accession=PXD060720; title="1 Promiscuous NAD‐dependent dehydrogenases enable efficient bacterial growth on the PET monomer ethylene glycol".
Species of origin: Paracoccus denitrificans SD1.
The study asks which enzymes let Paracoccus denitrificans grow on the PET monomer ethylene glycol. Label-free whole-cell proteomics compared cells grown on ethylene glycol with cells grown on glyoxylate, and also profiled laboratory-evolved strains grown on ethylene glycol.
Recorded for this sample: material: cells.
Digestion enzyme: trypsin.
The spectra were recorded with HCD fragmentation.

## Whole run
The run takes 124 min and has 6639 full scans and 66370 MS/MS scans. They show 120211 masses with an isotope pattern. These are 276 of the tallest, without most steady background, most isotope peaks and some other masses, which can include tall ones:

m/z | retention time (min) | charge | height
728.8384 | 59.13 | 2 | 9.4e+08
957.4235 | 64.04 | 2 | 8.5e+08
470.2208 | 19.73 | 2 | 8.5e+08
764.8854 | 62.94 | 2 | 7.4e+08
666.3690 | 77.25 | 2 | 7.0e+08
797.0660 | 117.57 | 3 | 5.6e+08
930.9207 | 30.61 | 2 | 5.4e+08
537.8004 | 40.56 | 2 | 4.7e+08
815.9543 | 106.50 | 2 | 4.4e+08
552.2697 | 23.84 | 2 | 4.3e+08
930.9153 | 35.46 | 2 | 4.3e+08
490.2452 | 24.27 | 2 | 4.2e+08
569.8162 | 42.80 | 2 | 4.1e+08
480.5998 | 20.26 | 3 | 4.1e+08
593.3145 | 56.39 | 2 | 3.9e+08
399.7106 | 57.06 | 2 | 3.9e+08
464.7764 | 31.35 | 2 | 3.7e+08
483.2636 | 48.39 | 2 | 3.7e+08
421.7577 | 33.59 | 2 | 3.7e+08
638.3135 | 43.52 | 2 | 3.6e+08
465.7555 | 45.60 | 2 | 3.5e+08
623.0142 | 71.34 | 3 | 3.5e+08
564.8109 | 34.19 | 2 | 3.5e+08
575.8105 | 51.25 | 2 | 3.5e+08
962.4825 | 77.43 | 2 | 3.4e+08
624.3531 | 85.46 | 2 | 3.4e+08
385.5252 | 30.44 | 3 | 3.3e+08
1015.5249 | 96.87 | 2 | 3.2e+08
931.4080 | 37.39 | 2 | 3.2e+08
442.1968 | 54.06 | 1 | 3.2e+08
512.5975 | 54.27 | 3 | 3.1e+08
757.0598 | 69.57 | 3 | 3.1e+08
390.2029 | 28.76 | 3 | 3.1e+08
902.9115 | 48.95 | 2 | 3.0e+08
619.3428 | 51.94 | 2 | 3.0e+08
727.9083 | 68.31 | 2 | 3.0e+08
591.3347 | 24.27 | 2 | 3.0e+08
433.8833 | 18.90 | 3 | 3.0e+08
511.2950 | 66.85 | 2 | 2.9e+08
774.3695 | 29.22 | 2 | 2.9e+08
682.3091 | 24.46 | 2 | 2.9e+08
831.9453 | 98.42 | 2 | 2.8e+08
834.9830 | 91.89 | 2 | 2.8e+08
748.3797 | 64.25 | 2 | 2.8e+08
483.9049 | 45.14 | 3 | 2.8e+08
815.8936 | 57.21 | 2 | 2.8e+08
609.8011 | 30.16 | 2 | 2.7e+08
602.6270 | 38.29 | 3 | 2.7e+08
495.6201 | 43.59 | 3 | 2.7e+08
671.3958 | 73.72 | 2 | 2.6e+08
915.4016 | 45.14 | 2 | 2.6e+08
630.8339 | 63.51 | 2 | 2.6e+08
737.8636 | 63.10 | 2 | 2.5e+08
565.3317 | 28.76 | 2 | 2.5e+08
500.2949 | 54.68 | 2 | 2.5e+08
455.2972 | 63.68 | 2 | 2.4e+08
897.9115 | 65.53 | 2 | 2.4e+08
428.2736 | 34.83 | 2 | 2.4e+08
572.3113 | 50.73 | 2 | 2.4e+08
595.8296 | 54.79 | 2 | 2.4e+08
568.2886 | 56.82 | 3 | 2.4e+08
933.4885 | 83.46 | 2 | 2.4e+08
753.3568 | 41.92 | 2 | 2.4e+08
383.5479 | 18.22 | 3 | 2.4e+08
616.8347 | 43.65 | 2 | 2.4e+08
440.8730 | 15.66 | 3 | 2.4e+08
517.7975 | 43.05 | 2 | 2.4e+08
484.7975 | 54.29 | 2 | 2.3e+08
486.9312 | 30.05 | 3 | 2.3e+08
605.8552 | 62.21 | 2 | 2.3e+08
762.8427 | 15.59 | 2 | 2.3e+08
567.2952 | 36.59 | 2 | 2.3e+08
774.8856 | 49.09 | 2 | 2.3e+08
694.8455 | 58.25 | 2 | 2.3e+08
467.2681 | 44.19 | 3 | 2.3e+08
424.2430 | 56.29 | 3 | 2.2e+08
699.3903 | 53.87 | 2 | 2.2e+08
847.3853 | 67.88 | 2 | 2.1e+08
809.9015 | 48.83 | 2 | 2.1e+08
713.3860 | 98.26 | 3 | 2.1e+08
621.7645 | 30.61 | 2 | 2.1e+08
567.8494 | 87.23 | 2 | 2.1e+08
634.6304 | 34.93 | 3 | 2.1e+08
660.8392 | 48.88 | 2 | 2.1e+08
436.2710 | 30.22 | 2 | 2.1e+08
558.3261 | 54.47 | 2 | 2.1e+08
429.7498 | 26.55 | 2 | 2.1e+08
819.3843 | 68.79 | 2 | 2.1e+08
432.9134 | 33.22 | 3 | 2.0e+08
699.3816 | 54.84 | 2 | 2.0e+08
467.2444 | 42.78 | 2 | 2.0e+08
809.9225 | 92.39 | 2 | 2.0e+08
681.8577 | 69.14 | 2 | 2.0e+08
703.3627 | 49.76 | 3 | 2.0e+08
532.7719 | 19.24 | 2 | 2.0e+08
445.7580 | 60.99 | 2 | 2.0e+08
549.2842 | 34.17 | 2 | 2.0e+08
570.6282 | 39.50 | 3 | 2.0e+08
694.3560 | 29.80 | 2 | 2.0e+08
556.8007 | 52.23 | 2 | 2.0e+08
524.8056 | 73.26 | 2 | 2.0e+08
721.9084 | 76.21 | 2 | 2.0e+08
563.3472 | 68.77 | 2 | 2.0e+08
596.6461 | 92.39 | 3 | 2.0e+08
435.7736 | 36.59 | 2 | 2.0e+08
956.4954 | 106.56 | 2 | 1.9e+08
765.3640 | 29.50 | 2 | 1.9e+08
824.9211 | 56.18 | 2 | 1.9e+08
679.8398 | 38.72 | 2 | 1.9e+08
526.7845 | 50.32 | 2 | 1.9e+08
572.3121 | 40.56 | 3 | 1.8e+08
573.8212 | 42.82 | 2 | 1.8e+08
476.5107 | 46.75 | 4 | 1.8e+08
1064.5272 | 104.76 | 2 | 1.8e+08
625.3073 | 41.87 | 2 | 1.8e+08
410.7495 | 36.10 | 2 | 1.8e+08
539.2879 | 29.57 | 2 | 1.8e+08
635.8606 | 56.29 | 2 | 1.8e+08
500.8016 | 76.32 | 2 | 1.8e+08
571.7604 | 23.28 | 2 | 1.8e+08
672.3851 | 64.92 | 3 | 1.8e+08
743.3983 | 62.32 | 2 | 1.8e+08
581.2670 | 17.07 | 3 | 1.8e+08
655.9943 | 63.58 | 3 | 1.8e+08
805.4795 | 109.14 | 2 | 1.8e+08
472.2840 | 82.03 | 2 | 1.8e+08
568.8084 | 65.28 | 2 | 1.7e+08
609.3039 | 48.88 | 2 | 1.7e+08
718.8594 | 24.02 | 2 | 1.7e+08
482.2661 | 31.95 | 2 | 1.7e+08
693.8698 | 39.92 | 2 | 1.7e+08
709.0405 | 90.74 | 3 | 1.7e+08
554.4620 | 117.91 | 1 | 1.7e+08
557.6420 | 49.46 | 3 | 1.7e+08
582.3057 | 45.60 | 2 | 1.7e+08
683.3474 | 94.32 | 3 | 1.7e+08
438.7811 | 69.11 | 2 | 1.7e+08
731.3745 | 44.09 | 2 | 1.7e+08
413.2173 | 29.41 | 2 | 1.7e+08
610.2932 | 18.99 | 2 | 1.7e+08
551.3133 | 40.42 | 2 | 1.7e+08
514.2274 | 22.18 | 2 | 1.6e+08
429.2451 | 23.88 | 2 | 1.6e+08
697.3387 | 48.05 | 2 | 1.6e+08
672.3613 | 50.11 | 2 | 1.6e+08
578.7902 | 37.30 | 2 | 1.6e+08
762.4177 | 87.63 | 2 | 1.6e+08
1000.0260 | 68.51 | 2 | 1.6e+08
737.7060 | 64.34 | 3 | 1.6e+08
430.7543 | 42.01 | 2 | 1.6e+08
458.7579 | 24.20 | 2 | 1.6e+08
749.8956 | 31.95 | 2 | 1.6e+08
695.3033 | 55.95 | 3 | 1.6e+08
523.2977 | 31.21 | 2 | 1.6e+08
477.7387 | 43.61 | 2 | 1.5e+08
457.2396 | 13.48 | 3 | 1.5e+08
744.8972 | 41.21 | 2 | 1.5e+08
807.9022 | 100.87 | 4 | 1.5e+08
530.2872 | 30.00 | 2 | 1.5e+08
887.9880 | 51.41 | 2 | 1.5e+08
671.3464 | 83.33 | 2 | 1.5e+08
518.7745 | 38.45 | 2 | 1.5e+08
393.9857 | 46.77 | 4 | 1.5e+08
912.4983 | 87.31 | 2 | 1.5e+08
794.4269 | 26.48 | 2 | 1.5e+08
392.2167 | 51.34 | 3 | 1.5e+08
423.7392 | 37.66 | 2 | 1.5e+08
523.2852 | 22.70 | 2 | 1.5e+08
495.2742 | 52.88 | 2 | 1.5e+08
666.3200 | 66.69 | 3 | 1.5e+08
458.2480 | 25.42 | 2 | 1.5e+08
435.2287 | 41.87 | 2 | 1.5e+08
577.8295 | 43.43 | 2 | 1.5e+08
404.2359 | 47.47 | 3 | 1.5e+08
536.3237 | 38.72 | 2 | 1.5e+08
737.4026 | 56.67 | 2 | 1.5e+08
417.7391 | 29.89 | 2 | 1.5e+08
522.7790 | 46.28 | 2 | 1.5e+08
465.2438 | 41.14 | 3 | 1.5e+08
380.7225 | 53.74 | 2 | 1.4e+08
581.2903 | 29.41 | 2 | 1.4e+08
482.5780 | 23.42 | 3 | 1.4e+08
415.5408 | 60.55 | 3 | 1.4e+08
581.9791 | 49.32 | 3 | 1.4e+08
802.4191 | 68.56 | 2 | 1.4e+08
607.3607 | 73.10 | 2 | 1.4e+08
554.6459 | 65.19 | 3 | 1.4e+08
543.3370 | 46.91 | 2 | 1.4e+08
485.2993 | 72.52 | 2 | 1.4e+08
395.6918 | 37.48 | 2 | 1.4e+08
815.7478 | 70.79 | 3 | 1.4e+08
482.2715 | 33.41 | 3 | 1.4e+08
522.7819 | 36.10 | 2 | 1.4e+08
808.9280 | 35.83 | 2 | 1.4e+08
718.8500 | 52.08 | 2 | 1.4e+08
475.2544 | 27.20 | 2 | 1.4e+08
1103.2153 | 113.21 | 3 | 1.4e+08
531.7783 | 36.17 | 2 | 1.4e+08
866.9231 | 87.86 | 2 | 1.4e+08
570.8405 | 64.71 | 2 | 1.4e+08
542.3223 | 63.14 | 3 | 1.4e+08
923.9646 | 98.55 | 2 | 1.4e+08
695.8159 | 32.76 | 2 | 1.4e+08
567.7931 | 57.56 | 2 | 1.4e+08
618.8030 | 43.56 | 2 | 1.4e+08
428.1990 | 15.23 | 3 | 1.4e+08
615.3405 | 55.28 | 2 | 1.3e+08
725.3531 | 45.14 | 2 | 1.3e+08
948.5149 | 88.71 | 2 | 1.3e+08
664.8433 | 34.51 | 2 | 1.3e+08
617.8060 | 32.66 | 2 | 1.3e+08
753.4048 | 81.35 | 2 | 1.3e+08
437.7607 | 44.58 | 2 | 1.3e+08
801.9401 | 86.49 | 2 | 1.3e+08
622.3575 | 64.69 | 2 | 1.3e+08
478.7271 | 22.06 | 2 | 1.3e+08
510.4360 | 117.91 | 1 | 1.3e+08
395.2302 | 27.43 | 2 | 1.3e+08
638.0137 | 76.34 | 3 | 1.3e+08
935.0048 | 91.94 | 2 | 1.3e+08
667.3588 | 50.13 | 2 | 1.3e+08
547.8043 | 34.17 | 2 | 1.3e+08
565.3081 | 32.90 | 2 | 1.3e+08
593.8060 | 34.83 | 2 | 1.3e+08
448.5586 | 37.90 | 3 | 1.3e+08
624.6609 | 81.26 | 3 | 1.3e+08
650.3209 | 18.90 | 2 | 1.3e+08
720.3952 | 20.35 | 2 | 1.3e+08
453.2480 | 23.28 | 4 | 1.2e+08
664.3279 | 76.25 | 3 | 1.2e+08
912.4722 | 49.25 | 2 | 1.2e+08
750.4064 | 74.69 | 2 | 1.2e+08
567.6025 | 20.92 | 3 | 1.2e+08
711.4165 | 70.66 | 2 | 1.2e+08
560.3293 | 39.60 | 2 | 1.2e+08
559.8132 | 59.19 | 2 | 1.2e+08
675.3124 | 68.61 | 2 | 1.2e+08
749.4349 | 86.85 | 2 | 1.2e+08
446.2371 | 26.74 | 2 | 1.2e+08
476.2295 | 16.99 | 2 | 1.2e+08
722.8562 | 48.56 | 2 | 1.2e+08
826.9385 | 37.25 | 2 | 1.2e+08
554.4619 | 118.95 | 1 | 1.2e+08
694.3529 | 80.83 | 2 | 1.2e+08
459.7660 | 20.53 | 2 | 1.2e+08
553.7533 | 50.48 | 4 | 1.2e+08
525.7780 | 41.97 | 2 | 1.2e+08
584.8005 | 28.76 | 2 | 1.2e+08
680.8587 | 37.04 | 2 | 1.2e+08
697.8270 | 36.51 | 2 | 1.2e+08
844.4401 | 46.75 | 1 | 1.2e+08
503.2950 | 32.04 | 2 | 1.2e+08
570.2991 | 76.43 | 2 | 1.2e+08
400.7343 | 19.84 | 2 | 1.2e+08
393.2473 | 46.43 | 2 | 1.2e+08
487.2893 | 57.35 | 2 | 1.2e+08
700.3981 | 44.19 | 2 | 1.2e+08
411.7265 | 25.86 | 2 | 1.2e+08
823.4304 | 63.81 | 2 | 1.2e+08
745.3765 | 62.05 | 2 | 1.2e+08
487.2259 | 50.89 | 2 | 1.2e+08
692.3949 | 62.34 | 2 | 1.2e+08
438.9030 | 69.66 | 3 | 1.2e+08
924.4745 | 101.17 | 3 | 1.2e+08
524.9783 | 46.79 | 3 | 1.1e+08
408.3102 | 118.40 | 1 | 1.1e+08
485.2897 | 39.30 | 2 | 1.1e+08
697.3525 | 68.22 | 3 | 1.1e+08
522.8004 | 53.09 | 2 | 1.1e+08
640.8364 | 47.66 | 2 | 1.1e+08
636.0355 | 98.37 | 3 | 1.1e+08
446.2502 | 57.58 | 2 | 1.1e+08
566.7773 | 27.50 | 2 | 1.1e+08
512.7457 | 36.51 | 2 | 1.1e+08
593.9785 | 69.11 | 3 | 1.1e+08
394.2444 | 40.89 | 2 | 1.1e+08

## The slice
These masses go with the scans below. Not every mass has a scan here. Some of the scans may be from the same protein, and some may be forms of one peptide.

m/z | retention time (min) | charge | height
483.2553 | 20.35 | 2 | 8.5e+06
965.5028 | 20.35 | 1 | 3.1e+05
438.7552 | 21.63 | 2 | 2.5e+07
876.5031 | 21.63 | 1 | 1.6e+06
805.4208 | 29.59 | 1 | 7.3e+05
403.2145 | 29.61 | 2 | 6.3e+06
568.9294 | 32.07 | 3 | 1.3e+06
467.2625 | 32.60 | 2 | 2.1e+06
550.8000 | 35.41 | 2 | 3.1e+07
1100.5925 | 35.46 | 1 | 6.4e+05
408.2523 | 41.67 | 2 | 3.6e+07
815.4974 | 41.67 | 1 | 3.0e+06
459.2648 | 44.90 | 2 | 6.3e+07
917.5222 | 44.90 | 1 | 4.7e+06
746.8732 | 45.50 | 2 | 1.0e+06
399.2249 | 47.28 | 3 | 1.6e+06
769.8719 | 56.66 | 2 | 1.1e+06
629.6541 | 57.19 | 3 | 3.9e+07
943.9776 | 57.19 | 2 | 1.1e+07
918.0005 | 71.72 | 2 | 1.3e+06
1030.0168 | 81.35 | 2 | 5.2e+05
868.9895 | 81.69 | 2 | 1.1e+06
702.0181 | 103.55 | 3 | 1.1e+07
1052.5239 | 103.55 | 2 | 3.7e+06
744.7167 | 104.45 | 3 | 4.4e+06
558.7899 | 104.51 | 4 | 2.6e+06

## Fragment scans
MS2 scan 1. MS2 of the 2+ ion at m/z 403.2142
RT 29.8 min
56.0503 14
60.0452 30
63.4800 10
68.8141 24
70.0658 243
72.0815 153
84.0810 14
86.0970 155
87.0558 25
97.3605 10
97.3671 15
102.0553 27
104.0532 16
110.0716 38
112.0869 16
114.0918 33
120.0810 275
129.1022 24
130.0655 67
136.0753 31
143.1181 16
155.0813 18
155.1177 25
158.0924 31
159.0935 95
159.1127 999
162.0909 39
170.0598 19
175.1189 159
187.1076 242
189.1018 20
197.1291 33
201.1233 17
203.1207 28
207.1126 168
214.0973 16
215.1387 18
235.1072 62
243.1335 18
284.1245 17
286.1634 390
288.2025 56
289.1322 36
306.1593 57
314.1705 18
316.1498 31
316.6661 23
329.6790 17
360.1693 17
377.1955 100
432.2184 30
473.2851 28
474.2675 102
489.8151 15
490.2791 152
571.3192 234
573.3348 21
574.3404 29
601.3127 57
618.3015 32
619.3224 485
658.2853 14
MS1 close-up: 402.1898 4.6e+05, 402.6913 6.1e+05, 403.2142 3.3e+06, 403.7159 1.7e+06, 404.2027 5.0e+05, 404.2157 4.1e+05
ID: SVELAMR
Match probability: 99%
Alternative assignments: -
What each peak is:
175.1189,y1
306.1593,y2
377.1955,y3
490.2791,y4
619.3224,y5
187.1076,b2
316.1498,b3
158.0924,y1-NH3
289.1322,y2-NH3
360.1693,y3-NH3
601.3127,y5-H2O
60.0452,a1
159.1127,a2
215.1387,internal EL-CO
243.1335,internal EL
314.1705,internal ELA
72.0815,immonium V
86.0970,immonium L/I
102.0553,immonium E
104.0532,immonium M
112.0869,immonium R-NH3

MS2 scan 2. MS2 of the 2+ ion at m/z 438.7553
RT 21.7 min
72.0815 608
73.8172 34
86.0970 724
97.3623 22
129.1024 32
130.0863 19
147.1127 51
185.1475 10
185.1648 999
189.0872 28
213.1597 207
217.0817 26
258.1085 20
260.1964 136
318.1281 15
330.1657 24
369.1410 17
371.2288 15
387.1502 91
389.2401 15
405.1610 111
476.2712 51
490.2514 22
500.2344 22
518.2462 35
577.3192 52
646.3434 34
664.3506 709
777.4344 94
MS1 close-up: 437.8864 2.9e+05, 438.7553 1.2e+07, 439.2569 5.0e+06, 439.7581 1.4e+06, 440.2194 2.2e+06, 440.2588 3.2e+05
ID: VISTSEIK
Match probability: 99%
Alternative assignments: -
What each peak is:
147.1127,y1
260.1964,y2
389.2401,y3
476.2712,y4
577.3192,y5
664.3506,y6
777.4344,y7
213.1597,b2
129.1024,y1-H2O
130.0863,y1-NH3
371.2288,y3-H2O
646.3434,y6-H2O
185.1648,a2
189.0872,internal ST
217.0817,internal SE
318.1281,internal TSE
330.1657,internal SEI
405.1610,internal STSE
72.0815,immonium V
86.0970,immonium L/I

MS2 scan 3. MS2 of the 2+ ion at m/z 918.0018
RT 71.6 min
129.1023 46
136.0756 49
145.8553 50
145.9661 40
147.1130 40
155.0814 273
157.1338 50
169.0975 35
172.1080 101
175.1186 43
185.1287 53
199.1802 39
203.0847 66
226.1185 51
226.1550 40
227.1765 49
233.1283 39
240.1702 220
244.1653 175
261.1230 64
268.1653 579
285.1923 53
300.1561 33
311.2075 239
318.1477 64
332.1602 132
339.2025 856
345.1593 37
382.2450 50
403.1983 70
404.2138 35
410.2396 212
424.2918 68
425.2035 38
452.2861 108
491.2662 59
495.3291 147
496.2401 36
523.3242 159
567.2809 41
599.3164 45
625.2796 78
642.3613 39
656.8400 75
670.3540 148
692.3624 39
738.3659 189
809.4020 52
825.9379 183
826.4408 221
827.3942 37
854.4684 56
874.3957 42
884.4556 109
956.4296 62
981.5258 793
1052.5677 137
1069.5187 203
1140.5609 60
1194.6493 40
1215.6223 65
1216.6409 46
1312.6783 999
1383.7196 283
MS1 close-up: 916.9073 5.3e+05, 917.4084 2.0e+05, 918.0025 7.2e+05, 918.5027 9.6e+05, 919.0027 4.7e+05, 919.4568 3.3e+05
ID: ALPGIAPYAPPTEAELPK
Match probability: 99%
Alternative assignments: -
What each peak is:
147.1130,y1
244.1653,y2
981.5258,y9
491.2662,y9²⁺
1052.5677,y10
1215.6223,y11
1312.6783,y12
656.8400,y12²⁺
1383.7196,y13
692.3624,y13²⁺
825.9379,y16²⁺
185.1287,b2
339.2025,b4
452.2861,b5
523.3242,b6
129.1023,y1-H2O
226.1550,y2-H2O
599.3164,y11-H2O²⁺
157.1338,a2
311.2075,a4
424.2918,a5
495.3291,a6
155.0814,internal PG
169.0975,internal AP
233.1283,internal PY-CO
261.1230,internal PY
268.1653,internal LPG
332.1602,internal APY
403.1983,internal APYA
425.2035,internal PPTE
496.2401,internal PPTEA
625.2796,internal PPTEAE
136.0756,immonium Y
826.4408,y16²⁺ 13C

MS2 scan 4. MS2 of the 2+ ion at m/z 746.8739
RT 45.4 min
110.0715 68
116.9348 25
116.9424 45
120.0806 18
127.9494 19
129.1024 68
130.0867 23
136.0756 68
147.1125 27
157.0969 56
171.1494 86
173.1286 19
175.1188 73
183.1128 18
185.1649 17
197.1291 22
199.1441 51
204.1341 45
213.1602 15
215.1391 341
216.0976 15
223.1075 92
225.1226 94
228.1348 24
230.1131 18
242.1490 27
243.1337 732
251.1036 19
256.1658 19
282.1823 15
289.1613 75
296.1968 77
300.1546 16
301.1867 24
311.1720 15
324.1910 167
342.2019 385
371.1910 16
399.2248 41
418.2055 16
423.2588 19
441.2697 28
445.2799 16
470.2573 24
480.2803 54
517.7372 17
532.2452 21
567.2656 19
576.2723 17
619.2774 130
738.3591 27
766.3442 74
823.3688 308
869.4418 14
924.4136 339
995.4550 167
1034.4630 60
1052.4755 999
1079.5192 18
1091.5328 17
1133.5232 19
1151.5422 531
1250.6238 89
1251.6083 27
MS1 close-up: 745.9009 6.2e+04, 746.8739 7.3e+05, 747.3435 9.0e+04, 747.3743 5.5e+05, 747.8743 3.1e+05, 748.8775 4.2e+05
ID: ELVVGATGFSNENR
Match probability: 99%
Alternative assignments: -
What each peak is:
175.1188,y1
289.1613,y2
418.2055,y3
532.2452,y4
619.2774,y5
766.3442,y6
823.3688,y7
924.4136,y8
995.4550,y9
1052.4755,y10
1151.5422,y11
576.2723,y11²⁺
1250.6238,y12
243.1337,b2
342.2019,b3
441.2697,b4
1034.4630,y10-H2O
517.7372,y10-H2O²⁺
1133.5232,y11-H2O
567.2656,y11-H2O²⁺
225.1226,b2-H2O
324.1910,b3-H2O
423.2588,b4-H2O
480.2803,b5-H2O
215.1391,a2
738.3591,parent-NH3²⁺
129.1024,internal VG-CO
157.0969,internal VG
171.1494,internal VV-CO
185.1649,internal LV-CO
199.1441,internal VV
213.1602,internal LV
228.1348,internal VGA
230.1131,internal GAT
256.1658,internal VVG
120.0806,immonium F

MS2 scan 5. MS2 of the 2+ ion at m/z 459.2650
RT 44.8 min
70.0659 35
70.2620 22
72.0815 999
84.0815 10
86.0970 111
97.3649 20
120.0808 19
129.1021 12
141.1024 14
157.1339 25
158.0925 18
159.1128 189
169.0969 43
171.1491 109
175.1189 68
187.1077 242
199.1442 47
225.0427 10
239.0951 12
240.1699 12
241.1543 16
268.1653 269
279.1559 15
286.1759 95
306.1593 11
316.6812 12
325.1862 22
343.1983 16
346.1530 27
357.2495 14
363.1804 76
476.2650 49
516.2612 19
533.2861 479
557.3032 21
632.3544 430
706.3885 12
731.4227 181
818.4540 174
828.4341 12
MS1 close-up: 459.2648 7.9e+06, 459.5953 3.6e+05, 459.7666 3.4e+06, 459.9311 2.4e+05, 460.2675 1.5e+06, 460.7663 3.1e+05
ID: VSVVGIGMR
Match probability: 99%
Alternative assignments: -
What each peak is:
175.1189,y1
306.1593,y2
363.1804,y3
476.2650,y4
533.2861,y5
632.3544,y6
316.6812,y6²⁺
731.4227,y7
818.4540,y8
187.1077,b2
286.1759,b3
158.0925,y1-NH3
346.1530,y3-NH3
516.2612,y5-NH3
169.0969,b2-H2O
268.1653,b3-H2O
159.1128,a2
171.1491,internal VV-CO
199.1442,internal VV
343.1983,internal SVVG
72.0815,immonium V
86.0970,immonium L/I

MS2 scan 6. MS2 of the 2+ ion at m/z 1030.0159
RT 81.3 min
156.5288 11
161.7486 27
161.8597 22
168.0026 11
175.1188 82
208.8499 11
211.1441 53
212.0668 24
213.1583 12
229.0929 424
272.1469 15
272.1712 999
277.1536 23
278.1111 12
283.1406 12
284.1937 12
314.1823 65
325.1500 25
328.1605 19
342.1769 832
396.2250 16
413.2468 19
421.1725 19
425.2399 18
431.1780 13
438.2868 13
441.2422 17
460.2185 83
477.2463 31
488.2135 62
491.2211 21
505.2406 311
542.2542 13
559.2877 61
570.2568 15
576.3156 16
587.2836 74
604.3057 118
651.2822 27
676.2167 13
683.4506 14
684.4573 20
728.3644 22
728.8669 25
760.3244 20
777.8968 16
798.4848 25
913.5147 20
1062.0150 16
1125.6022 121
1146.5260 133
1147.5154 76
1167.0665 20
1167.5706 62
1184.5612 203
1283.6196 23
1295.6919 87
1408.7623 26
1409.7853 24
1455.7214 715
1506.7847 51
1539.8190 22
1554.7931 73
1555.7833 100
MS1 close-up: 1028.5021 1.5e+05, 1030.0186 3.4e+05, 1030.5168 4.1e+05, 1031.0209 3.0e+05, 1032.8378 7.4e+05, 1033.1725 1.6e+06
ID: NNLYVPLVDPSQNAFDPR
Match probability: 90%
Alternative assignments: -
What each peak is:
175.1188,y1
272.1712,y2
1146.5260,y10
1455.7214,y13
728.3644,y13²⁺
1554.7931,y14
777.8968,y14²⁺
229.0929,b2
342.1769,b3
505.2406,b4
604.3057,b5
913.5147,b8
1125.6022,b10
212.0668,b2-NH3
325.1500,b3-NH3
488.2135,b4-NH3
587.2836,b5-NH3
314.1823,a3
477.2463,a4
576.3156,a5
211.1441,internal PL
213.1583,internal LV
277.1536,internal LY
425.2399,internal PLVD
728.8669,y13²⁺ 13C
1555.7833,y14 13C

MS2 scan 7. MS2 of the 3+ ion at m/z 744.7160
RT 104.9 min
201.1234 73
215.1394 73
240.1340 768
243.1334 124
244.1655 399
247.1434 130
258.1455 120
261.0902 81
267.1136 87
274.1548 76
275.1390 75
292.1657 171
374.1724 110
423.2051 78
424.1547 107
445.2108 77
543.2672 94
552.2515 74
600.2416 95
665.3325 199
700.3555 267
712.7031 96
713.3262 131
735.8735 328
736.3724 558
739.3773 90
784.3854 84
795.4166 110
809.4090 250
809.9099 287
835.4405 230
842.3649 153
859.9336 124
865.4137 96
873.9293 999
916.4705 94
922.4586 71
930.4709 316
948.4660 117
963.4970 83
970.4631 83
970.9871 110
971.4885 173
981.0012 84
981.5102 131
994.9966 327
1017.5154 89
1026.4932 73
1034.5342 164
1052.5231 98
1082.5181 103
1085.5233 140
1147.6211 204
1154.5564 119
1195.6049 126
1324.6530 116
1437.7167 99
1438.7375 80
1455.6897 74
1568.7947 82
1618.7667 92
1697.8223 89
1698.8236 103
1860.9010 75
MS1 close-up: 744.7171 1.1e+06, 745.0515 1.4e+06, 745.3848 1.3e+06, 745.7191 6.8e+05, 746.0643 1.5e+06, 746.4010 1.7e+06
ID: KYMELAVQALHDAFELEKP
Match probability: 99%
Alternative assignments: -
What each peak is:
244.1655,y2
948.4660,y8
1085.5233,y9
543.2672,y9²⁺
970.9871,y17²⁺
1052.5231,y18²⁺
292.1657,b2
423.2051,b3
552.2515,b4
665.3325,b5
736.3724,b6
835.4405,b7
963.4970,b8
1034.5342,b9
1147.6211,b10
700.3555,b12²⁺
735.8735,b13²⁺
809.4090,b14²⁺
873.9293,b15²⁺
930.4709,b16²⁺
994.9966,b17²⁺
274.1548,b2-H2O
275.1390,b2-NH3
1017.5154,b9-NH3
865.4137,b15-NH3²⁺
215.1394,internal EL-CO
240.1340,internal EK-H2O
243.1334,internal EL
258.1455,internal EK
261.0902,internal ME
374.1724,internal MEL
424.1547,internal YME
445.2108,internal MELA
809.9099,b14²⁺ 13C
971.4885,y17²⁺ 13C

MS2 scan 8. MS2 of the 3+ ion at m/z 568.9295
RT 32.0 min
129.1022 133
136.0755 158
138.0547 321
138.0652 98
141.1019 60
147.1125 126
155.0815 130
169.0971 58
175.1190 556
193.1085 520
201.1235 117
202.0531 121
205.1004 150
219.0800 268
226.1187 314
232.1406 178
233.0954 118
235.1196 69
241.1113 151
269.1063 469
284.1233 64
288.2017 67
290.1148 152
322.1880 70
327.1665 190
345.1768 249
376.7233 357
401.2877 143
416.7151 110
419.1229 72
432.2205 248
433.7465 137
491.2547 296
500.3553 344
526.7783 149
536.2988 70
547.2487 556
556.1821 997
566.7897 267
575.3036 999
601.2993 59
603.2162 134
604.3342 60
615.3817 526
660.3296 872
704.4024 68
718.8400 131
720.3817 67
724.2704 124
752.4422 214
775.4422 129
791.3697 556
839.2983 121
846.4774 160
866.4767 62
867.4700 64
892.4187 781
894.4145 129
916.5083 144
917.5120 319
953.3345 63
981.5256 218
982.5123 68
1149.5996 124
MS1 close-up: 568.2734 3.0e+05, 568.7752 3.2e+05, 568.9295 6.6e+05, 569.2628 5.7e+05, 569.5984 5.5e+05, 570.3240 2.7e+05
ID: none found
A peptide near this m/z would explain some peaks: GSVTMLDAEGR (2+, m/z 568.27): y1 175.1190, y2 232.1406, b4 345.1768, y4 432.2205, y5 547.2487, y6 660.3296, y7 791.3697, y8 892.4187

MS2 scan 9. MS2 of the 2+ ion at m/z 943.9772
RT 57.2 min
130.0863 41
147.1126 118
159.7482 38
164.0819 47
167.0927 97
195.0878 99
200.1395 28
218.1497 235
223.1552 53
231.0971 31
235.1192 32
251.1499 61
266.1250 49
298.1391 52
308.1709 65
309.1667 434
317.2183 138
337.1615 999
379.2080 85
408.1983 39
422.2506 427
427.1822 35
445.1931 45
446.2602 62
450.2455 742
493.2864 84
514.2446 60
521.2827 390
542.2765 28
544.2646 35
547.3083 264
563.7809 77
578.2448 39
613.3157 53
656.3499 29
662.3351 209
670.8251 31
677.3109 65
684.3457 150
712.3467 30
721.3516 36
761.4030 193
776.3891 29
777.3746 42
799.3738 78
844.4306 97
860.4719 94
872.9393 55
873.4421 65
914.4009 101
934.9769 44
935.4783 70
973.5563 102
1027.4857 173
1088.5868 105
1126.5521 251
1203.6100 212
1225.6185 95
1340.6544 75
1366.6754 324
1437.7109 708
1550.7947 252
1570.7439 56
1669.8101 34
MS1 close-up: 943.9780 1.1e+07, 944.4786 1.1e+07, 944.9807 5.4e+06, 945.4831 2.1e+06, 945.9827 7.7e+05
ID: AAGHIAYDDLVVDTEVAK
Match probability: 99%
Alternative assignments: -
What each peak is:
147.1126,y1
218.1497,y2
317.2183,y3
446.2602,y4
547.3083,y5
662.3351,y6
761.4030,y7
860.4719,y8
973.5563,y9
1088.5868,y10
1203.6100,y11
1366.6754,y12
1437.7109,y13
1550.7947,y14
844.4306,y15²⁺
872.9393,y16²⁺
337.1615,b4
450.2455,b5
521.2827,b6
684.3457,b7
799.3738,b8
914.4009,b9
1027.4857,b10
514.2446,b10²⁺
1126.5521,b11
563.7809,b11²⁺
1225.6185,b12
613.3157,b12²⁺
1340.6544,b13
670.8251,b13²⁺
721.3516,b14²⁺
1570.7439,b15
1669.8101,b16
130.0863,y1-NH3
200.1395,y2-H2O
712.3467,b14-H2O²⁺
309.1667,a4
422.2506,a5
493.2864,a6
656.3499,a7
934.9769,parent-H2O²⁺
167.0927,internal GH-CO
195.0878,internal GH
223.1552,internal HI-CO
231.0971,internal TE
251.1499,internal HI
266.1250,internal AGH
308.1709,internal GHI
379.2080,internal AGHI
445.1931,internal VDTE
873.4421,y16²⁺ 13C
935.4783,parent-H2O²⁺ 13C

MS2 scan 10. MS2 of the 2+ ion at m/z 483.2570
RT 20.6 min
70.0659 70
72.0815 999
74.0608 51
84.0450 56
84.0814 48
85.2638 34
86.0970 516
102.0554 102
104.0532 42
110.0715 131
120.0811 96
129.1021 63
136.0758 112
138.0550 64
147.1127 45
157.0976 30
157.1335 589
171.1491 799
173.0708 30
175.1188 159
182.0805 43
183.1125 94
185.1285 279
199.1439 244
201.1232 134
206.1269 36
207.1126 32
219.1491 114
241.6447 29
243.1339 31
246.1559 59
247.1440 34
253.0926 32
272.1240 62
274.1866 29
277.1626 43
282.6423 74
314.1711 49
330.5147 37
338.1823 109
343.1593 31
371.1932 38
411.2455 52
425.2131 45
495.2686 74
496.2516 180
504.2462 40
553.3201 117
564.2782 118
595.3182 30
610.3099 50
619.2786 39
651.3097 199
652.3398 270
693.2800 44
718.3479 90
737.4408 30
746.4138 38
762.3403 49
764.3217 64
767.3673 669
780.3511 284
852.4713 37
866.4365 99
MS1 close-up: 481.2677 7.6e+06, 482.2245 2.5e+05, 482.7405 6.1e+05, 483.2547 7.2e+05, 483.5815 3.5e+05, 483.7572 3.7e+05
ID: VVN[+0.9840]GVAYSR
Match probability: 99%
Alternative assignments: -
What each peak is:
175.1188,y1
425.2131,y3
496.2516,y4
595.3182,y5
652.3398,y6
767.3673,y7
866.4365,y8
199.1439,b2
314.1711,b3
371.1932,b4
171.1491,a2
129.1021,internal GV-CO
157.0976,internal GV
272.1240,internal VN[+0.9840]G
343.1593,internal N[+0.9840]GVA
72.0815,immonium V
136.0758,immonium Y

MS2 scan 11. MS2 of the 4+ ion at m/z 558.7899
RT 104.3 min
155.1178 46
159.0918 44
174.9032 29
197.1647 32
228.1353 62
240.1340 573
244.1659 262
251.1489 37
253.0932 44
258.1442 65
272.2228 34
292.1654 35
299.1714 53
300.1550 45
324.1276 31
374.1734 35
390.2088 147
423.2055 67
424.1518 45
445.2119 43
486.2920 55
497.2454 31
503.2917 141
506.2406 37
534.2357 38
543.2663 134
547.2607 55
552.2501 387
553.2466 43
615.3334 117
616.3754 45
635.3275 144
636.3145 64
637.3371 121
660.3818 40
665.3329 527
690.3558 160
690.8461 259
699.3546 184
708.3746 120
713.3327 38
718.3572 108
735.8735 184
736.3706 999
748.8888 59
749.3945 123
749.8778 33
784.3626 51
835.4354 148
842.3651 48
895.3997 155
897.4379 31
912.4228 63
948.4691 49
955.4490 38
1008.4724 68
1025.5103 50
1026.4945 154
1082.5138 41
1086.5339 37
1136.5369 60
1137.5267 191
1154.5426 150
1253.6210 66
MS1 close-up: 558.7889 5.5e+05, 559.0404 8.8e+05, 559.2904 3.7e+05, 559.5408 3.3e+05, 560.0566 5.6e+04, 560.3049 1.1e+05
Same neutral mass as scan 7, at another charge. The peaks in common include scan 7's b4, b5, b6, b7, b13²⁺, y2, y8 and y9²⁺.
ID: KYMELAVQALHDAFELEKP
Match probability: 99%
Alternative assignments: -
What each peak is:
244.1659,y2
486.2920,y4
615.3334,y5
948.4691,y8
543.2663,y9²⁺
635.3275,y11²⁺
699.3546,y12²⁺
748.8888,y13²⁺
292.1654,b2
423.2055,b3
552.2501,b4
665.3329,b5
736.3706,b6
835.4354,b7
735.8735,b13²⁺
690.3558,y12-H2O²⁺
690.8461,y12-NH3²⁺
534.2357,b4-H2O
718.3572,b6-H2O
637.3371,a5
708.3746,a6
228.1353,internal VQ
240.1340,internal EK-H2O
251.1489,internal LH
253.0932,internal HD
258.1442,internal EK
299.1714,internal AVQ
324.1276,internal HDA
374.1734,internal MEL
424.1518,internal YME
445.2119,internal MELA

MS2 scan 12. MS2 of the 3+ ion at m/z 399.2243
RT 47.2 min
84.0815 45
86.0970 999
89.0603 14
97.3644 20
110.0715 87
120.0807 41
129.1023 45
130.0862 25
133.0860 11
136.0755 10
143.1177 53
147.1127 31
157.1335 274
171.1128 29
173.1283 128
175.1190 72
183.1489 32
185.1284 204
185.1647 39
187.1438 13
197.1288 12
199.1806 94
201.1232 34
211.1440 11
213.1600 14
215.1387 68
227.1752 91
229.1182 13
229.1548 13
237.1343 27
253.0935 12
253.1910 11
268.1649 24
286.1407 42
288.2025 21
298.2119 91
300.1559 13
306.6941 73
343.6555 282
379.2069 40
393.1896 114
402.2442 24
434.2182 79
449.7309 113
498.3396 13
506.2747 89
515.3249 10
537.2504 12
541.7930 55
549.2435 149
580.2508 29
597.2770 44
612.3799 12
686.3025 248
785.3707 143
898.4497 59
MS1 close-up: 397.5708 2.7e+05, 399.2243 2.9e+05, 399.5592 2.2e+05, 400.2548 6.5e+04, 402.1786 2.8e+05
ID: LALLVHDMQR
Match probability: 99%
Alternative assignments: -
What each peak is:
175.1190,y1
434.2182,y3
549.2435,y4
686.3025,y5
343.6555,y5²⁺
785.3707,y6
393.1896,y6²⁺
898.4497,y7
449.7309,y7²⁺
300.1559,y7³⁺
506.2747,y8²⁺
541.7930,y9²⁺
185.1284,b2
298.2119,b3
157.1335,a2
185.1647,internal LV-CO
199.1806,internal LL-CO
213.1600,internal LV
227.1752,internal LL
237.1343,internal VH
253.0935,internal HD
86.0970,immonium L/I
110.0715,immonium H

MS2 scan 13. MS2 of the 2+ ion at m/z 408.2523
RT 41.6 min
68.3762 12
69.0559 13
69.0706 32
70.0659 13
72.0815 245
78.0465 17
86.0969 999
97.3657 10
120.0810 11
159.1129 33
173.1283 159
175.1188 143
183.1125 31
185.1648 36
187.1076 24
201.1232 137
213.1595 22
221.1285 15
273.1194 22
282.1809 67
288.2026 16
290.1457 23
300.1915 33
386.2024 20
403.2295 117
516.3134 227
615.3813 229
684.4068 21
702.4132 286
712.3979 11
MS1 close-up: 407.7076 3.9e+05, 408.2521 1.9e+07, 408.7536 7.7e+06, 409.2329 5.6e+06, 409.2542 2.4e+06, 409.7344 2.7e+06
ID: ISVLIDR
Match probability: 99%
Alternative assignments: -
What each peak is:
175.1188,y1
290.1457,y2
403.2295,y3
516.3134,y4
615.3813,y5
702.4132,y6
201.1232,b2
300.1915,b3
273.1194,y2-NH3
386.2024,y3-NH3
684.4068,y6-H2O
183.1125,b2-H2O
282.1809,b3-H2O
173.1283,a2
159.1129,internal SV-CO
185.1648,internal VL-CO
187.1076,internal SV
213.1595,internal VL
72.0815,immonium V
86.0969,immonium L/I

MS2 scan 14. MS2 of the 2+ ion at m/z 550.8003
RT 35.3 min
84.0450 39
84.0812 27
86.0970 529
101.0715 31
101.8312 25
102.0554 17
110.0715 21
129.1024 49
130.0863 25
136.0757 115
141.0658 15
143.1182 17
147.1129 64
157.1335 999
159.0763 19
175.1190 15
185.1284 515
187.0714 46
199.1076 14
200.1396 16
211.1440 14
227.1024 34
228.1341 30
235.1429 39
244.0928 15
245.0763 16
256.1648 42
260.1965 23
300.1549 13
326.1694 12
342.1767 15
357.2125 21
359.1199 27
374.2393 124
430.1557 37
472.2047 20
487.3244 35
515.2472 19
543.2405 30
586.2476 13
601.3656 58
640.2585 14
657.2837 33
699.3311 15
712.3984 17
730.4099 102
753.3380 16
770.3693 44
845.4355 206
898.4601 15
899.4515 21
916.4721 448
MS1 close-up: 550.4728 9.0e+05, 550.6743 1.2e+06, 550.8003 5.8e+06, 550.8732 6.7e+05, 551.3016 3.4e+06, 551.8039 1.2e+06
ID: ALADENINIK
Match probability: 99%
Alternative assignments: -
What each peak is:
147.1129,y1
260.1965,y2
374.2393,y3
487.3244,y4
601.3656,y5
730.4099,y6
845.4355,y7
916.4721,y8
185.1284,b2
256.1648,b3
129.1024,y1-H2O
130.0863,y1-NH3
357.2125,y3-NH3
712.3984,y6-H2O
898.4601,y8-H2O
899.4515,y8-NH3
157.1335,a2
159.0763,internal AD-CO
187.0714,internal AD
200.1396,internal NI-CO
228.1341,internal NI
244.0928,internal EN
245.0763,internal DE
300.1549,internal LAD
342.1767,internal NIN
359.1199,internal DEN
430.1557,internal ADEN
472.2047,internal DENI
84.0450,immonium E-H2O
84.0812,immonium K-NH3
86.0970,immonium L/I
102.0554,immonium E

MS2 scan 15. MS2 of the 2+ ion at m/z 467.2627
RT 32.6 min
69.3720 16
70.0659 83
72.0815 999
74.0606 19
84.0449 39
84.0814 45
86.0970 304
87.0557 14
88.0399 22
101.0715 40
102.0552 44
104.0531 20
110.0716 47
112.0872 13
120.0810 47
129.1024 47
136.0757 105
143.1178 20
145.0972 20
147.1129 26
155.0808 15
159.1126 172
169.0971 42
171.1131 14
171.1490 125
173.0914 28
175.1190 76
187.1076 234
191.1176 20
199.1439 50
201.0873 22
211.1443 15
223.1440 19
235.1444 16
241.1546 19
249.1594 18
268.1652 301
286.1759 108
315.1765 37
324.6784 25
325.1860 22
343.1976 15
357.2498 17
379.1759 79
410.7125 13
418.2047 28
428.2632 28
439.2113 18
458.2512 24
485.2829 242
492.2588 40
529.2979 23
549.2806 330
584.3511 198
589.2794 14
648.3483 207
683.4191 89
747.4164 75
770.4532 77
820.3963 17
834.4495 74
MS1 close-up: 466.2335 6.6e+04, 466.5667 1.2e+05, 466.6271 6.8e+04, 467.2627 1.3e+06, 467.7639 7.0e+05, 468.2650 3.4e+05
Compared with scan 5, the neutral mass is about 16.00 Da heavier. Recurring here: that scan's b2, b3 and y1. Moved by the same mass, divided by the ion's charge: scan 5's y3 to 379.1759, y4 to 492.2588, y5 to 549.2806, y6 to 648.3483, y6²⁺ to 324.6784.
ID: VSVVGIGM[+15.9949]R
Match probability: 99%
Alternative assignments: -
What each peak is:
175.1190,y1
379.1759,y3
492.2588,y4
549.2806,y5
648.3483,y6
324.6784,y6²⁺
747.4164,y7
834.4495,y8
187.1076,b2
286.1759,b3
315.1765,y3-CH4SO
428.2632,y4-CH4SO
485.2829,y5-CH4SO
584.3511,y6-CH4SO
683.4191,y7-CH4SO
770.4532,y8-CH4SO
169.0971,b2-H2O
268.1652,b3-H2O
159.1126,a2
143.1178,internal GI-CO
171.1131,internal GI
171.1490,internal VV-CO
199.1439,internal VV
343.1976,internal SVVG
72.0815,immonium V
86.0970,immonium L/I
104.0531,immonium M
112.0872,immonium R-NH3

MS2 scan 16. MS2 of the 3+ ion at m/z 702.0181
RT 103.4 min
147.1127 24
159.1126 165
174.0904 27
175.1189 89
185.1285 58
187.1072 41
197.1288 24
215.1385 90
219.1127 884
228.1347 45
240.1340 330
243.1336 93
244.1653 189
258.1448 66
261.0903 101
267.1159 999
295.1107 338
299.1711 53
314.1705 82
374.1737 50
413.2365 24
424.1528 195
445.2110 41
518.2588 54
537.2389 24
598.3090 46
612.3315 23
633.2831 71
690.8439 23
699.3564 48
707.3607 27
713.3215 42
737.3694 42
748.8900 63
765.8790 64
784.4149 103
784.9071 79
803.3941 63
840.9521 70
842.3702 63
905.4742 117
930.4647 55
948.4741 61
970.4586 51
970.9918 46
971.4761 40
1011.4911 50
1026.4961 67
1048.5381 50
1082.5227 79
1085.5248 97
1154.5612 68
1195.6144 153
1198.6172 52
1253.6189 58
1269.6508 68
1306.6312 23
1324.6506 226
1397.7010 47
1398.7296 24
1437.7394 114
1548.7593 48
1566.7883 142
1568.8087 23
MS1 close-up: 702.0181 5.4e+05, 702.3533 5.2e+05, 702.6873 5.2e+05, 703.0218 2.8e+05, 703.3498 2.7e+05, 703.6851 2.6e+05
Compared with scan 7, the neutral mass is about 128.09 Da lighter. The peaks in common include scan 7's y2, y8, y9 and y17²⁺. Shifted by that mass: scan 7's b3 to 295.1107 (b2 here), b4 to 424.1528 (b3 here), b5 to 537.2389 (b4 here).
ID: YMELAVQALHDAFELEKP
Match probability: 99%
Alternative assignments: -
What each peak is:
244.1653,y2
187.1072,y3²⁺
948.4741,y8
1085.5248,y9
1198.6172,y10
1269.6508,y11
1397.7010,y12
699.3564,y12²⁺
748.8900,y13²⁺
784.4149,y14²⁺
840.9521,y15²⁺
905.4742,y16²⁺
970.9918,y17²⁺
295.1107,b2
424.1528,b3
537.2389,b4
598.3090,y5-NH3
930.4647,y8-H2O
690.8439,y12-NH3²⁺
267.1159,a2
185.1285,internal LA
215.1385,internal EL-CO
219.1127,internal AF
228.1347,internal VQ
240.1340,internal EK-H2O
243.1336,internal EL
258.1448,internal EK
261.0903,internal ME
299.1711,internal AVQ
314.1705,internal ELA
374.1737,internal MEL
413.2365,internal ELAV
445.2110,internal MELA

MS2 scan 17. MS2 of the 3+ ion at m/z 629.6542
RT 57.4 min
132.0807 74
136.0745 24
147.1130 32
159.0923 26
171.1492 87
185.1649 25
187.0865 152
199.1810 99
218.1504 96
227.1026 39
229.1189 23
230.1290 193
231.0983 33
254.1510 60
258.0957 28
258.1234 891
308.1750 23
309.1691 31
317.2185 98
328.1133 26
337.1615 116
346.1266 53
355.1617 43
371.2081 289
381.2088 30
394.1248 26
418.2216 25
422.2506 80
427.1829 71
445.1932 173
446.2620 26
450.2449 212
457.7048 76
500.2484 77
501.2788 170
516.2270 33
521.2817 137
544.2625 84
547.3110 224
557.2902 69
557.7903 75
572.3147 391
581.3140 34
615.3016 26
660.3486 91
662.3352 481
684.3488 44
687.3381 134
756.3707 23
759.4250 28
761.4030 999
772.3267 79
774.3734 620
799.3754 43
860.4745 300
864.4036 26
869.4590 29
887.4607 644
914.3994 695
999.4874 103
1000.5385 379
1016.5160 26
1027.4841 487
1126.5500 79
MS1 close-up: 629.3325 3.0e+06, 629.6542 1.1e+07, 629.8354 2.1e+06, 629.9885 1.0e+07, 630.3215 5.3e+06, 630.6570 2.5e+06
The same neutral mass as scan 9, at another charge and at about the same time. Shared peaks include scan 9's y1, y2, y3, y4, y5, y6, y7 and y8.
ID: AAGHIAYDDLVVDTEVAK
Match probability: 99%
Alternative assignments: -
What each peak is:
147.1130,y1
218.1504,y2
317.2185,y3
446.2620,y4
547.3110,y5
662.3352,y6
761.4030,y7
381.2088,y7²⁺
860.4745,y8
337.1615,b4
450.2449,b5
521.2817,b6
684.3488,b7
799.3754,b8
914.3994,b9
457.7048,b9²⁺
1027.4841,b10
1126.5500,b11
309.1691,a4
422.2506,a5
999.4874,a10
229.1189,internal DL
231.0983,internal TE
328.1133,internal DTE-H2O
346.1266,internal DTE
394.1248,internal YDD
445.1932,internal VDTE
136.0745,immonium Y

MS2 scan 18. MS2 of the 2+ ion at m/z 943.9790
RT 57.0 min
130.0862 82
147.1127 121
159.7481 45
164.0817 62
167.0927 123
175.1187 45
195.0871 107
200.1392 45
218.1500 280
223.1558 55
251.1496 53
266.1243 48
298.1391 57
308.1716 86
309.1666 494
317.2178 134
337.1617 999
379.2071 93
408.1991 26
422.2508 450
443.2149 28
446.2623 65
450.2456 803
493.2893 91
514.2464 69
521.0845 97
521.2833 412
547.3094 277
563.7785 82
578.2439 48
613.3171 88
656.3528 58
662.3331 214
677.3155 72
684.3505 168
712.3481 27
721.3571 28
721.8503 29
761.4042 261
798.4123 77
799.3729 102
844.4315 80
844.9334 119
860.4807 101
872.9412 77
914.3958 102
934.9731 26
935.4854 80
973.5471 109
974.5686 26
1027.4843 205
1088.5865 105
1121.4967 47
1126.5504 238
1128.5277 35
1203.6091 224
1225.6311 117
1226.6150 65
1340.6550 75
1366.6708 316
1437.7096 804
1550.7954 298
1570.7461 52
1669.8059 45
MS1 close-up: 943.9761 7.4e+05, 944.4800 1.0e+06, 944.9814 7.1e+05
The same neutral mass as scan 17, at another charge and at about the same time. The peaks in common include that scan's y1, y2, y3, y4, y5, y6, y7 and y8.
ID: AAGHIAYDDLVVDTEVAK
Match probability: 99%
Alternative assignments: -
What each peak is:
147.1127,y1
218.1500,y2
317.2178,y3
446.2623,y4
547.3094,y5
662.3331,y6
761.4042,y7
860.4807,y8
973.5471,y9
1088.5865,y10
1203.6091,y11
1366.6708,y12
1437.7096,y13
1550.7954,y14
844.4315,y15²⁺
872.9412,y16²⁺
337.1617,b4
450.2456,b5
521.2833,b6
684.3505,b7
799.3729,b8
914.3958,b9
1027.4843,b10
514.2464,b10²⁺
1126.5504,b11
563.7785,b11²⁺
1225.6311,b12
613.3171,b12²⁺
1340.6550,b13
721.3571,b14²⁺
1570.7461,b15
1669.8059,b16
130.0862,y1-NH3
200.1392,y2-H2O
712.3481,b14-H2O²⁺
309.1666,a4
422.2508,a5
493.2893,a6
656.3528,a7
934.9731,parent-H2O²⁺
167.0927,internal GH-CO
195.0871,internal GH
223.1558,internal HI-CO
251.1496,internal HI
266.1243,internal AGH
308.1716,internal GHI
379.2071,internal AGHI
443.2149,internal DDLV
844.9334,y15²⁺ 13C

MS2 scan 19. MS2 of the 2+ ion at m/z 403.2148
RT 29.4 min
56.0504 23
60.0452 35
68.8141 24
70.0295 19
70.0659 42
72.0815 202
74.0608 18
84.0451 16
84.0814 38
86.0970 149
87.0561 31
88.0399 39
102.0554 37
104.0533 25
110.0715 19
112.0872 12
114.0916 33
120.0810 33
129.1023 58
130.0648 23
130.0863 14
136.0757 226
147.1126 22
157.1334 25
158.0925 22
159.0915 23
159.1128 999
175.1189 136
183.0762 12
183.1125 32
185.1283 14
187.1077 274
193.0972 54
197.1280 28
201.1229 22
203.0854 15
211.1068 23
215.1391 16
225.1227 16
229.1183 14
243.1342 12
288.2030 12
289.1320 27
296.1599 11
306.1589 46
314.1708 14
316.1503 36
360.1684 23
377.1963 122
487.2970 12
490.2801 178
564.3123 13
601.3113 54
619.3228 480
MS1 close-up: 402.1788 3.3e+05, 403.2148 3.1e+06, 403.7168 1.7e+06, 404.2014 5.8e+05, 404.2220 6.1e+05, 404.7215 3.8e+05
The same precursor as scan 1 and at about the same time. The peaks in common include scan 1's b2, b3, y1, y2, y3, y4 and y5.
ID: SVELAMR
Match probability: 99%
Alternative assignments: -
What each peak is:
175.1189,y1
306.1589,y2
377.1963,y3
490.2801,y4
619.3228,y5
187.1077,b2
316.1503,b3
158.0925,y1-NH3
289.1320,y2-NH3
360.1684,y3-NH3
601.3113,y5-H2O
60.0452,a1
159.1128,a2
157.1334,internal LA-CO
185.1283,internal LA
201.1229,internal VE-CO
203.0854,internal AM
211.1068,internal VE-H2O
215.1391,internal EL-CO
225.1227,internal EL-H2O
229.1183,internal VE
243.1342,internal EL
296.1599,internal ELA-H2O
314.1708,internal ELA
72.0815,immonium V
84.0451,immonium E-H2O
86.0970,immonium L/I
102.0554,immonium E
104.0533,immonium M
112.0872,immonium R-NH3

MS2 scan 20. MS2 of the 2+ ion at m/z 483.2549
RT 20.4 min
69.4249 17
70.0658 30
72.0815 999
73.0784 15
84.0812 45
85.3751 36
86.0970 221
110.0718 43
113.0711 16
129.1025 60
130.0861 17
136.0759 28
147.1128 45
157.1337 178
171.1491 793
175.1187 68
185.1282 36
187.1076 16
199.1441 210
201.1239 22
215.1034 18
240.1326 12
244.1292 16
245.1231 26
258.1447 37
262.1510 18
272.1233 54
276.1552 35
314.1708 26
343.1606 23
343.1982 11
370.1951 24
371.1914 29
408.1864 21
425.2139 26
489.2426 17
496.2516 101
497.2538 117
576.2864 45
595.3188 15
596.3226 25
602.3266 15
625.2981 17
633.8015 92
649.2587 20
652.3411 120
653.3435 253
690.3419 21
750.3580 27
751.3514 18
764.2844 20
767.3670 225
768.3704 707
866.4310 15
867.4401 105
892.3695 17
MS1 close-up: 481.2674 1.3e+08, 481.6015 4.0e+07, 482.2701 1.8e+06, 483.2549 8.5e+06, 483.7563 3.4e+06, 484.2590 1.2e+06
Same precursor as scan 10 and at about the same time. The peaks in common include scan 10's b4, y1, y3, y4, y5, y6, y7 and y8.
ID: VVN[+0.9840]GVAYSR
Match probability: 99%
Alternative assignments: -
What each peak is:
175.1187,y1
262.1510,y2
425.2139,y3
496.2516,y4
595.3188,y5
652.3411,y6
767.3670,y7
866.4310,y8
199.1441,b2
314.1708,b3
371.1914,b4
245.1231,y2-NH3
408.1864,y3-NH3
171.1491,a2
343.1982,a4
187.1076,internal VN[+0.9840]-CO
215.1034,internal VN[+0.9840]
272.1233,internal VN[+0.9840]G
343.1606,internal N[+0.9840]GVA
72.0815,immonium V
136.0759,immonium Y

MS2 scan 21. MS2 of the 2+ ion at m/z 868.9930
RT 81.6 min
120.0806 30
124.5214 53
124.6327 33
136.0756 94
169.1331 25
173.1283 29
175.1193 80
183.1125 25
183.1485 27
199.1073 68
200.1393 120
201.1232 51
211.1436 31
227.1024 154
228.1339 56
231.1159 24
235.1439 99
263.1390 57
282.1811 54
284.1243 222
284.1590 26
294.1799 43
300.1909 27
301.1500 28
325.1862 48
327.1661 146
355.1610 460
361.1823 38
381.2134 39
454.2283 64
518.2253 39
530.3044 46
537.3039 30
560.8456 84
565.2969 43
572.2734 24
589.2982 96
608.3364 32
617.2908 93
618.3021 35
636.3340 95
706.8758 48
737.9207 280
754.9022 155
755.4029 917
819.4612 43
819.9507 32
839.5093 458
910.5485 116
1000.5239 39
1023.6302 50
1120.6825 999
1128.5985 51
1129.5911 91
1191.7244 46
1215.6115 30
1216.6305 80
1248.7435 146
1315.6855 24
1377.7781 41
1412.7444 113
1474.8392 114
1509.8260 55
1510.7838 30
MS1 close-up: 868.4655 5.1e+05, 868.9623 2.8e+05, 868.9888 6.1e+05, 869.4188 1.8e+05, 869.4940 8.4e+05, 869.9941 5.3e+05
ID: VYPEGAPLAPVIGNIAR
Match probability: 90%
Alternative assignments: -
What each peak is:
175.1193,y1
530.3044,y5
839.5093,y8
910.5485,y9
1023.6302,y10
1120.6825,y11
560.8456,y11²⁺
1191.7244,y12
1248.7435,y13
1377.7781,y14
1474.8392,y15
737.9207,y15²⁺
819.4612,y16²⁺
263.1390,b2
617.2908,b6
235.1439,a2
589.2982,a6
183.1485,internal PL-CO
199.1073,internal PE-CO
200.1393,internal NI-CO
211.1436,internal PL
227.1024,internal PE
228.1339,internal NI
282.1811,internal APL
284.1243,internal PEG
355.1610,internal PEGA
565.2969,internal PEGAPL
136.0756,immonium Y

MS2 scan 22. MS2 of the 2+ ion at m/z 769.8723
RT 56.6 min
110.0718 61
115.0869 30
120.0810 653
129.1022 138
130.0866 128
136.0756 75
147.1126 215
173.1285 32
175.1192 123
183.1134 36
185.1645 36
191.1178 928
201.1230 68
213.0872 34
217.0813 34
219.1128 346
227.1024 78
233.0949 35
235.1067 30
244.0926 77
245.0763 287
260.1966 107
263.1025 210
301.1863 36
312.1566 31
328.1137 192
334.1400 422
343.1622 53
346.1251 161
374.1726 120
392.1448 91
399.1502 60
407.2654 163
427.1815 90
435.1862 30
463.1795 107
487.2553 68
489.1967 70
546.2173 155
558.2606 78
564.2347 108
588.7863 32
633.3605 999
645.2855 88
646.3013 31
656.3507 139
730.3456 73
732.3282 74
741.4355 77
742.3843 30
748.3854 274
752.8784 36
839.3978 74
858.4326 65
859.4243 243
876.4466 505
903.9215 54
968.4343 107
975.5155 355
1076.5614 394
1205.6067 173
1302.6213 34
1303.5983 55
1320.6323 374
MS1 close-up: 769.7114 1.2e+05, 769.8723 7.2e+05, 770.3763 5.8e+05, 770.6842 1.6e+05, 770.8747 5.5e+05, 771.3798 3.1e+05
ID: AFDETVQDPEFIK
Match probability: 99%
Alternative assignments: -
What each peak is:
147.1126,y1
260.1966,y2
407.2654,y3
633.3605,y5
748.3854,y6
876.4466,y7
975.5155,y8
1076.5614,y9
1205.6067,y10
1320.6323,y11
219.1128,b2
334.1400,b3
463.1795,b4
564.2347,b5
129.1022,y1-H2O
130.0866,y1-NH3
858.4326,y7-H2O
859.4243,y7-NH3
1302.6213,y11-H2O
1303.5983,y11-NH3
546.2173,b5-H2O
645.2855,b6-H2O
191.1178,a2
435.1862,a4
173.1285,internal TV-CO
183.1134,internal TV-H2O
201.1230,internal TV
213.0872,internal DP
217.0813,internal DE-CO
227.1024,internal PE
235.1067,internal FD-CO
244.0926,internal QD
245.0763,internal DE
263.1025,internal FD
328.1137,internal DET-H2O
343.1622,internal VQD
346.1251,internal DET
374.1726,internal PEF
392.1448,internal FDE
487.2553,internal PEFI
489.1967,internal DPEF
120.0810,immonium F

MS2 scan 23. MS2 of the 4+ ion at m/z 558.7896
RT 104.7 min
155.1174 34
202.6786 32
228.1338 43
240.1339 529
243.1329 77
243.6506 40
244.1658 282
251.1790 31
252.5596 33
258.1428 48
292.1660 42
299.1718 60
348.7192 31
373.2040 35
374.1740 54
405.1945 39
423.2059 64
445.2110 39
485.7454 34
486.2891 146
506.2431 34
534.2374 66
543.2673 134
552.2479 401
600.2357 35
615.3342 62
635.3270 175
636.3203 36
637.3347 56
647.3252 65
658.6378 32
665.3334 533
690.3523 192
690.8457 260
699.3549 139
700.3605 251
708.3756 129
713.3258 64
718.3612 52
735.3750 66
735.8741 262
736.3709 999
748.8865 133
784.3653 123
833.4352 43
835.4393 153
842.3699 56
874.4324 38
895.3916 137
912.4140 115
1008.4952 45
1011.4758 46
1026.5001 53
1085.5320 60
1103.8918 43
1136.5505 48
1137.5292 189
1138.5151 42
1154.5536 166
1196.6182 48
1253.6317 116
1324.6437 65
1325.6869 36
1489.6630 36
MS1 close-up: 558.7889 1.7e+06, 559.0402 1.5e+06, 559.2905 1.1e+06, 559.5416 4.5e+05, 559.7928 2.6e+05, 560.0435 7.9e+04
Same precursor as scan 11 and at about the same time. Shared peaks include scan 11's b13²⁺, y2, y4, y5, y9²⁺, y11²⁺, y12²⁺ and y13²⁺.
ID: KYMELAVQALHDAFELEKP
Match probability: 99%
Alternative assignments: -
What each peak is:
244.1658,y2
373.2040,y3
486.2891,y4
243.6506,y4²⁺
615.3342,y5
833.4352,y7
1085.5320,y9
543.2673,y9²⁺
635.3270,y11²⁺
699.3549,y12²⁺
748.8865,y13²⁺
292.1660,b2
423.2059,b3
552.2479,b4
665.3334,b5
736.3709,b6
835.4393,b7
700.3605,b12²⁺
735.8741,b13²⁺
690.3523,y12-H2O²⁺
690.8457,y12-NH3²⁺
405.1945,b3-H2O
534.2374,b4-H2O
647.3252,b5-H2O
718.3612,b6-H2O
637.3347,a5
708.3756,a6
228.1338,internal VQ
240.1339,internal EK-H2O
243.1329,internal EL
258.1428,internal EK
299.1718,internal AVQ
374.1740,internal MEL
445.2110,internal MELA

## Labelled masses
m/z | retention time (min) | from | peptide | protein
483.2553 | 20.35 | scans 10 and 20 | VVN[+0.9840]GVAYSR | Aspartokinase (A1B0C9)
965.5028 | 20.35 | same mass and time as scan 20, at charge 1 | VVN[+0.9840]GVAYSR | Aspartokinase (A1B0C9)
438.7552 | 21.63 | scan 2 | VISTSEIK | Aspartokinase (A1B0C9)
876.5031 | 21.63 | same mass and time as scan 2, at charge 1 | VISTSEIK | Aspartokinase (A1B0C9)
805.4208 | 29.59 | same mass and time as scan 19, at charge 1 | SVELAMR | Aspartokinase (A1B0C9)
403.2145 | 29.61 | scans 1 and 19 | SVELAMR | Aspartokinase (A1B0C9)
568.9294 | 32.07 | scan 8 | unlabelled | -
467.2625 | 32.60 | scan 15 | VSVVGIGM[+15.9949]R | Aspartokinase (A1B0C9)
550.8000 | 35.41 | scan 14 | ALADENINIK | Aspartokinase (A1B0C9)
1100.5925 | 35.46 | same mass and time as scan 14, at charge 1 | ALADENINIK | Aspartokinase (A1B0C9)
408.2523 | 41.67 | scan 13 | ISVLIDR | Aspartokinase (A1B0C9)
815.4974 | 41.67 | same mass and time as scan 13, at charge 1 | ISVLIDR | Aspartokinase (A1B0C9)
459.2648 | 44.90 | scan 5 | VSVVGIGMR | Aspartokinase (A1B0C9)
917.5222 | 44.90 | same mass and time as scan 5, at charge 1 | VSVVGIGMR | Aspartokinase (A1B0C9)
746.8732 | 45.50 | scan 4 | ELVVGATGFSNENR | Uncharacterized protein UPF0065 (A1B750)
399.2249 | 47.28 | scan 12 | LALLVHDMQR | Isochorismatase (A1B4M9)
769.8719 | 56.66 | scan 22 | AFDETVQDPEFIK | Uncharacterized protein UPF0065 (A1B750)
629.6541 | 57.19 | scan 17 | AAGHIAYDDLVVDTEVAK | Aspartokinase (A1B0C9)
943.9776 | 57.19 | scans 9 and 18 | AAGHIAYDDLVVDTEVAK | Aspartokinase (A1B0C9)
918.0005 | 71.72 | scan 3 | ALPGIAPYAPPTEAELPK | Isochorismatase (A1B4M9)
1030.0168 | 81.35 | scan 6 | NNLYVPLVDPSQNAFDPR | Uncharacterized protein UPF0065 (A1B750)
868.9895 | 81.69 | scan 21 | VYPEGAPLAPVIGNIAR | Isochorismatase (A1B4M9)
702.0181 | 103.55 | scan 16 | YMELAVQALHDAFELEKP | Aspartokinase (A1B0C9)
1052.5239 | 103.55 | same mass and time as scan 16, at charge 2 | YMELAVQALHDAFELEKP | Aspartokinase (A1B0C9)
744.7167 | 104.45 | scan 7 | KYMELAVQALHDAFELEKP | Aspartokinase (A1B0C9)
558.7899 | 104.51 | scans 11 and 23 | KYMELAVQALHDAFELEKP | Aspartokinase (A1B0C9)

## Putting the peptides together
- Scans 1, 2, 5, 7, 9, 10, 11, 13, 14, 15, 16, 17, 18, 19, 20 and 23: 9 peptides of Aspartokinase (Pden_0862, A1B0C9). These scans cover residues 216-222, 255-263, 337-363 and 375-418 of its 418 residues.
- Scans 3, 12 and 21: 3 peptides of Isochorismatase (Pden_2383, A1B4M9). These scans cover residues 2-19, 31-40 and 45-61 of its 218 residues.
- Scans 4, 6 and 22: 3 peptides of Uncharacterized protein UPF0065 (Pden_3266, A1B750). These scans cover residues 105-122, 155-168 and 290-302 of its 343 residues.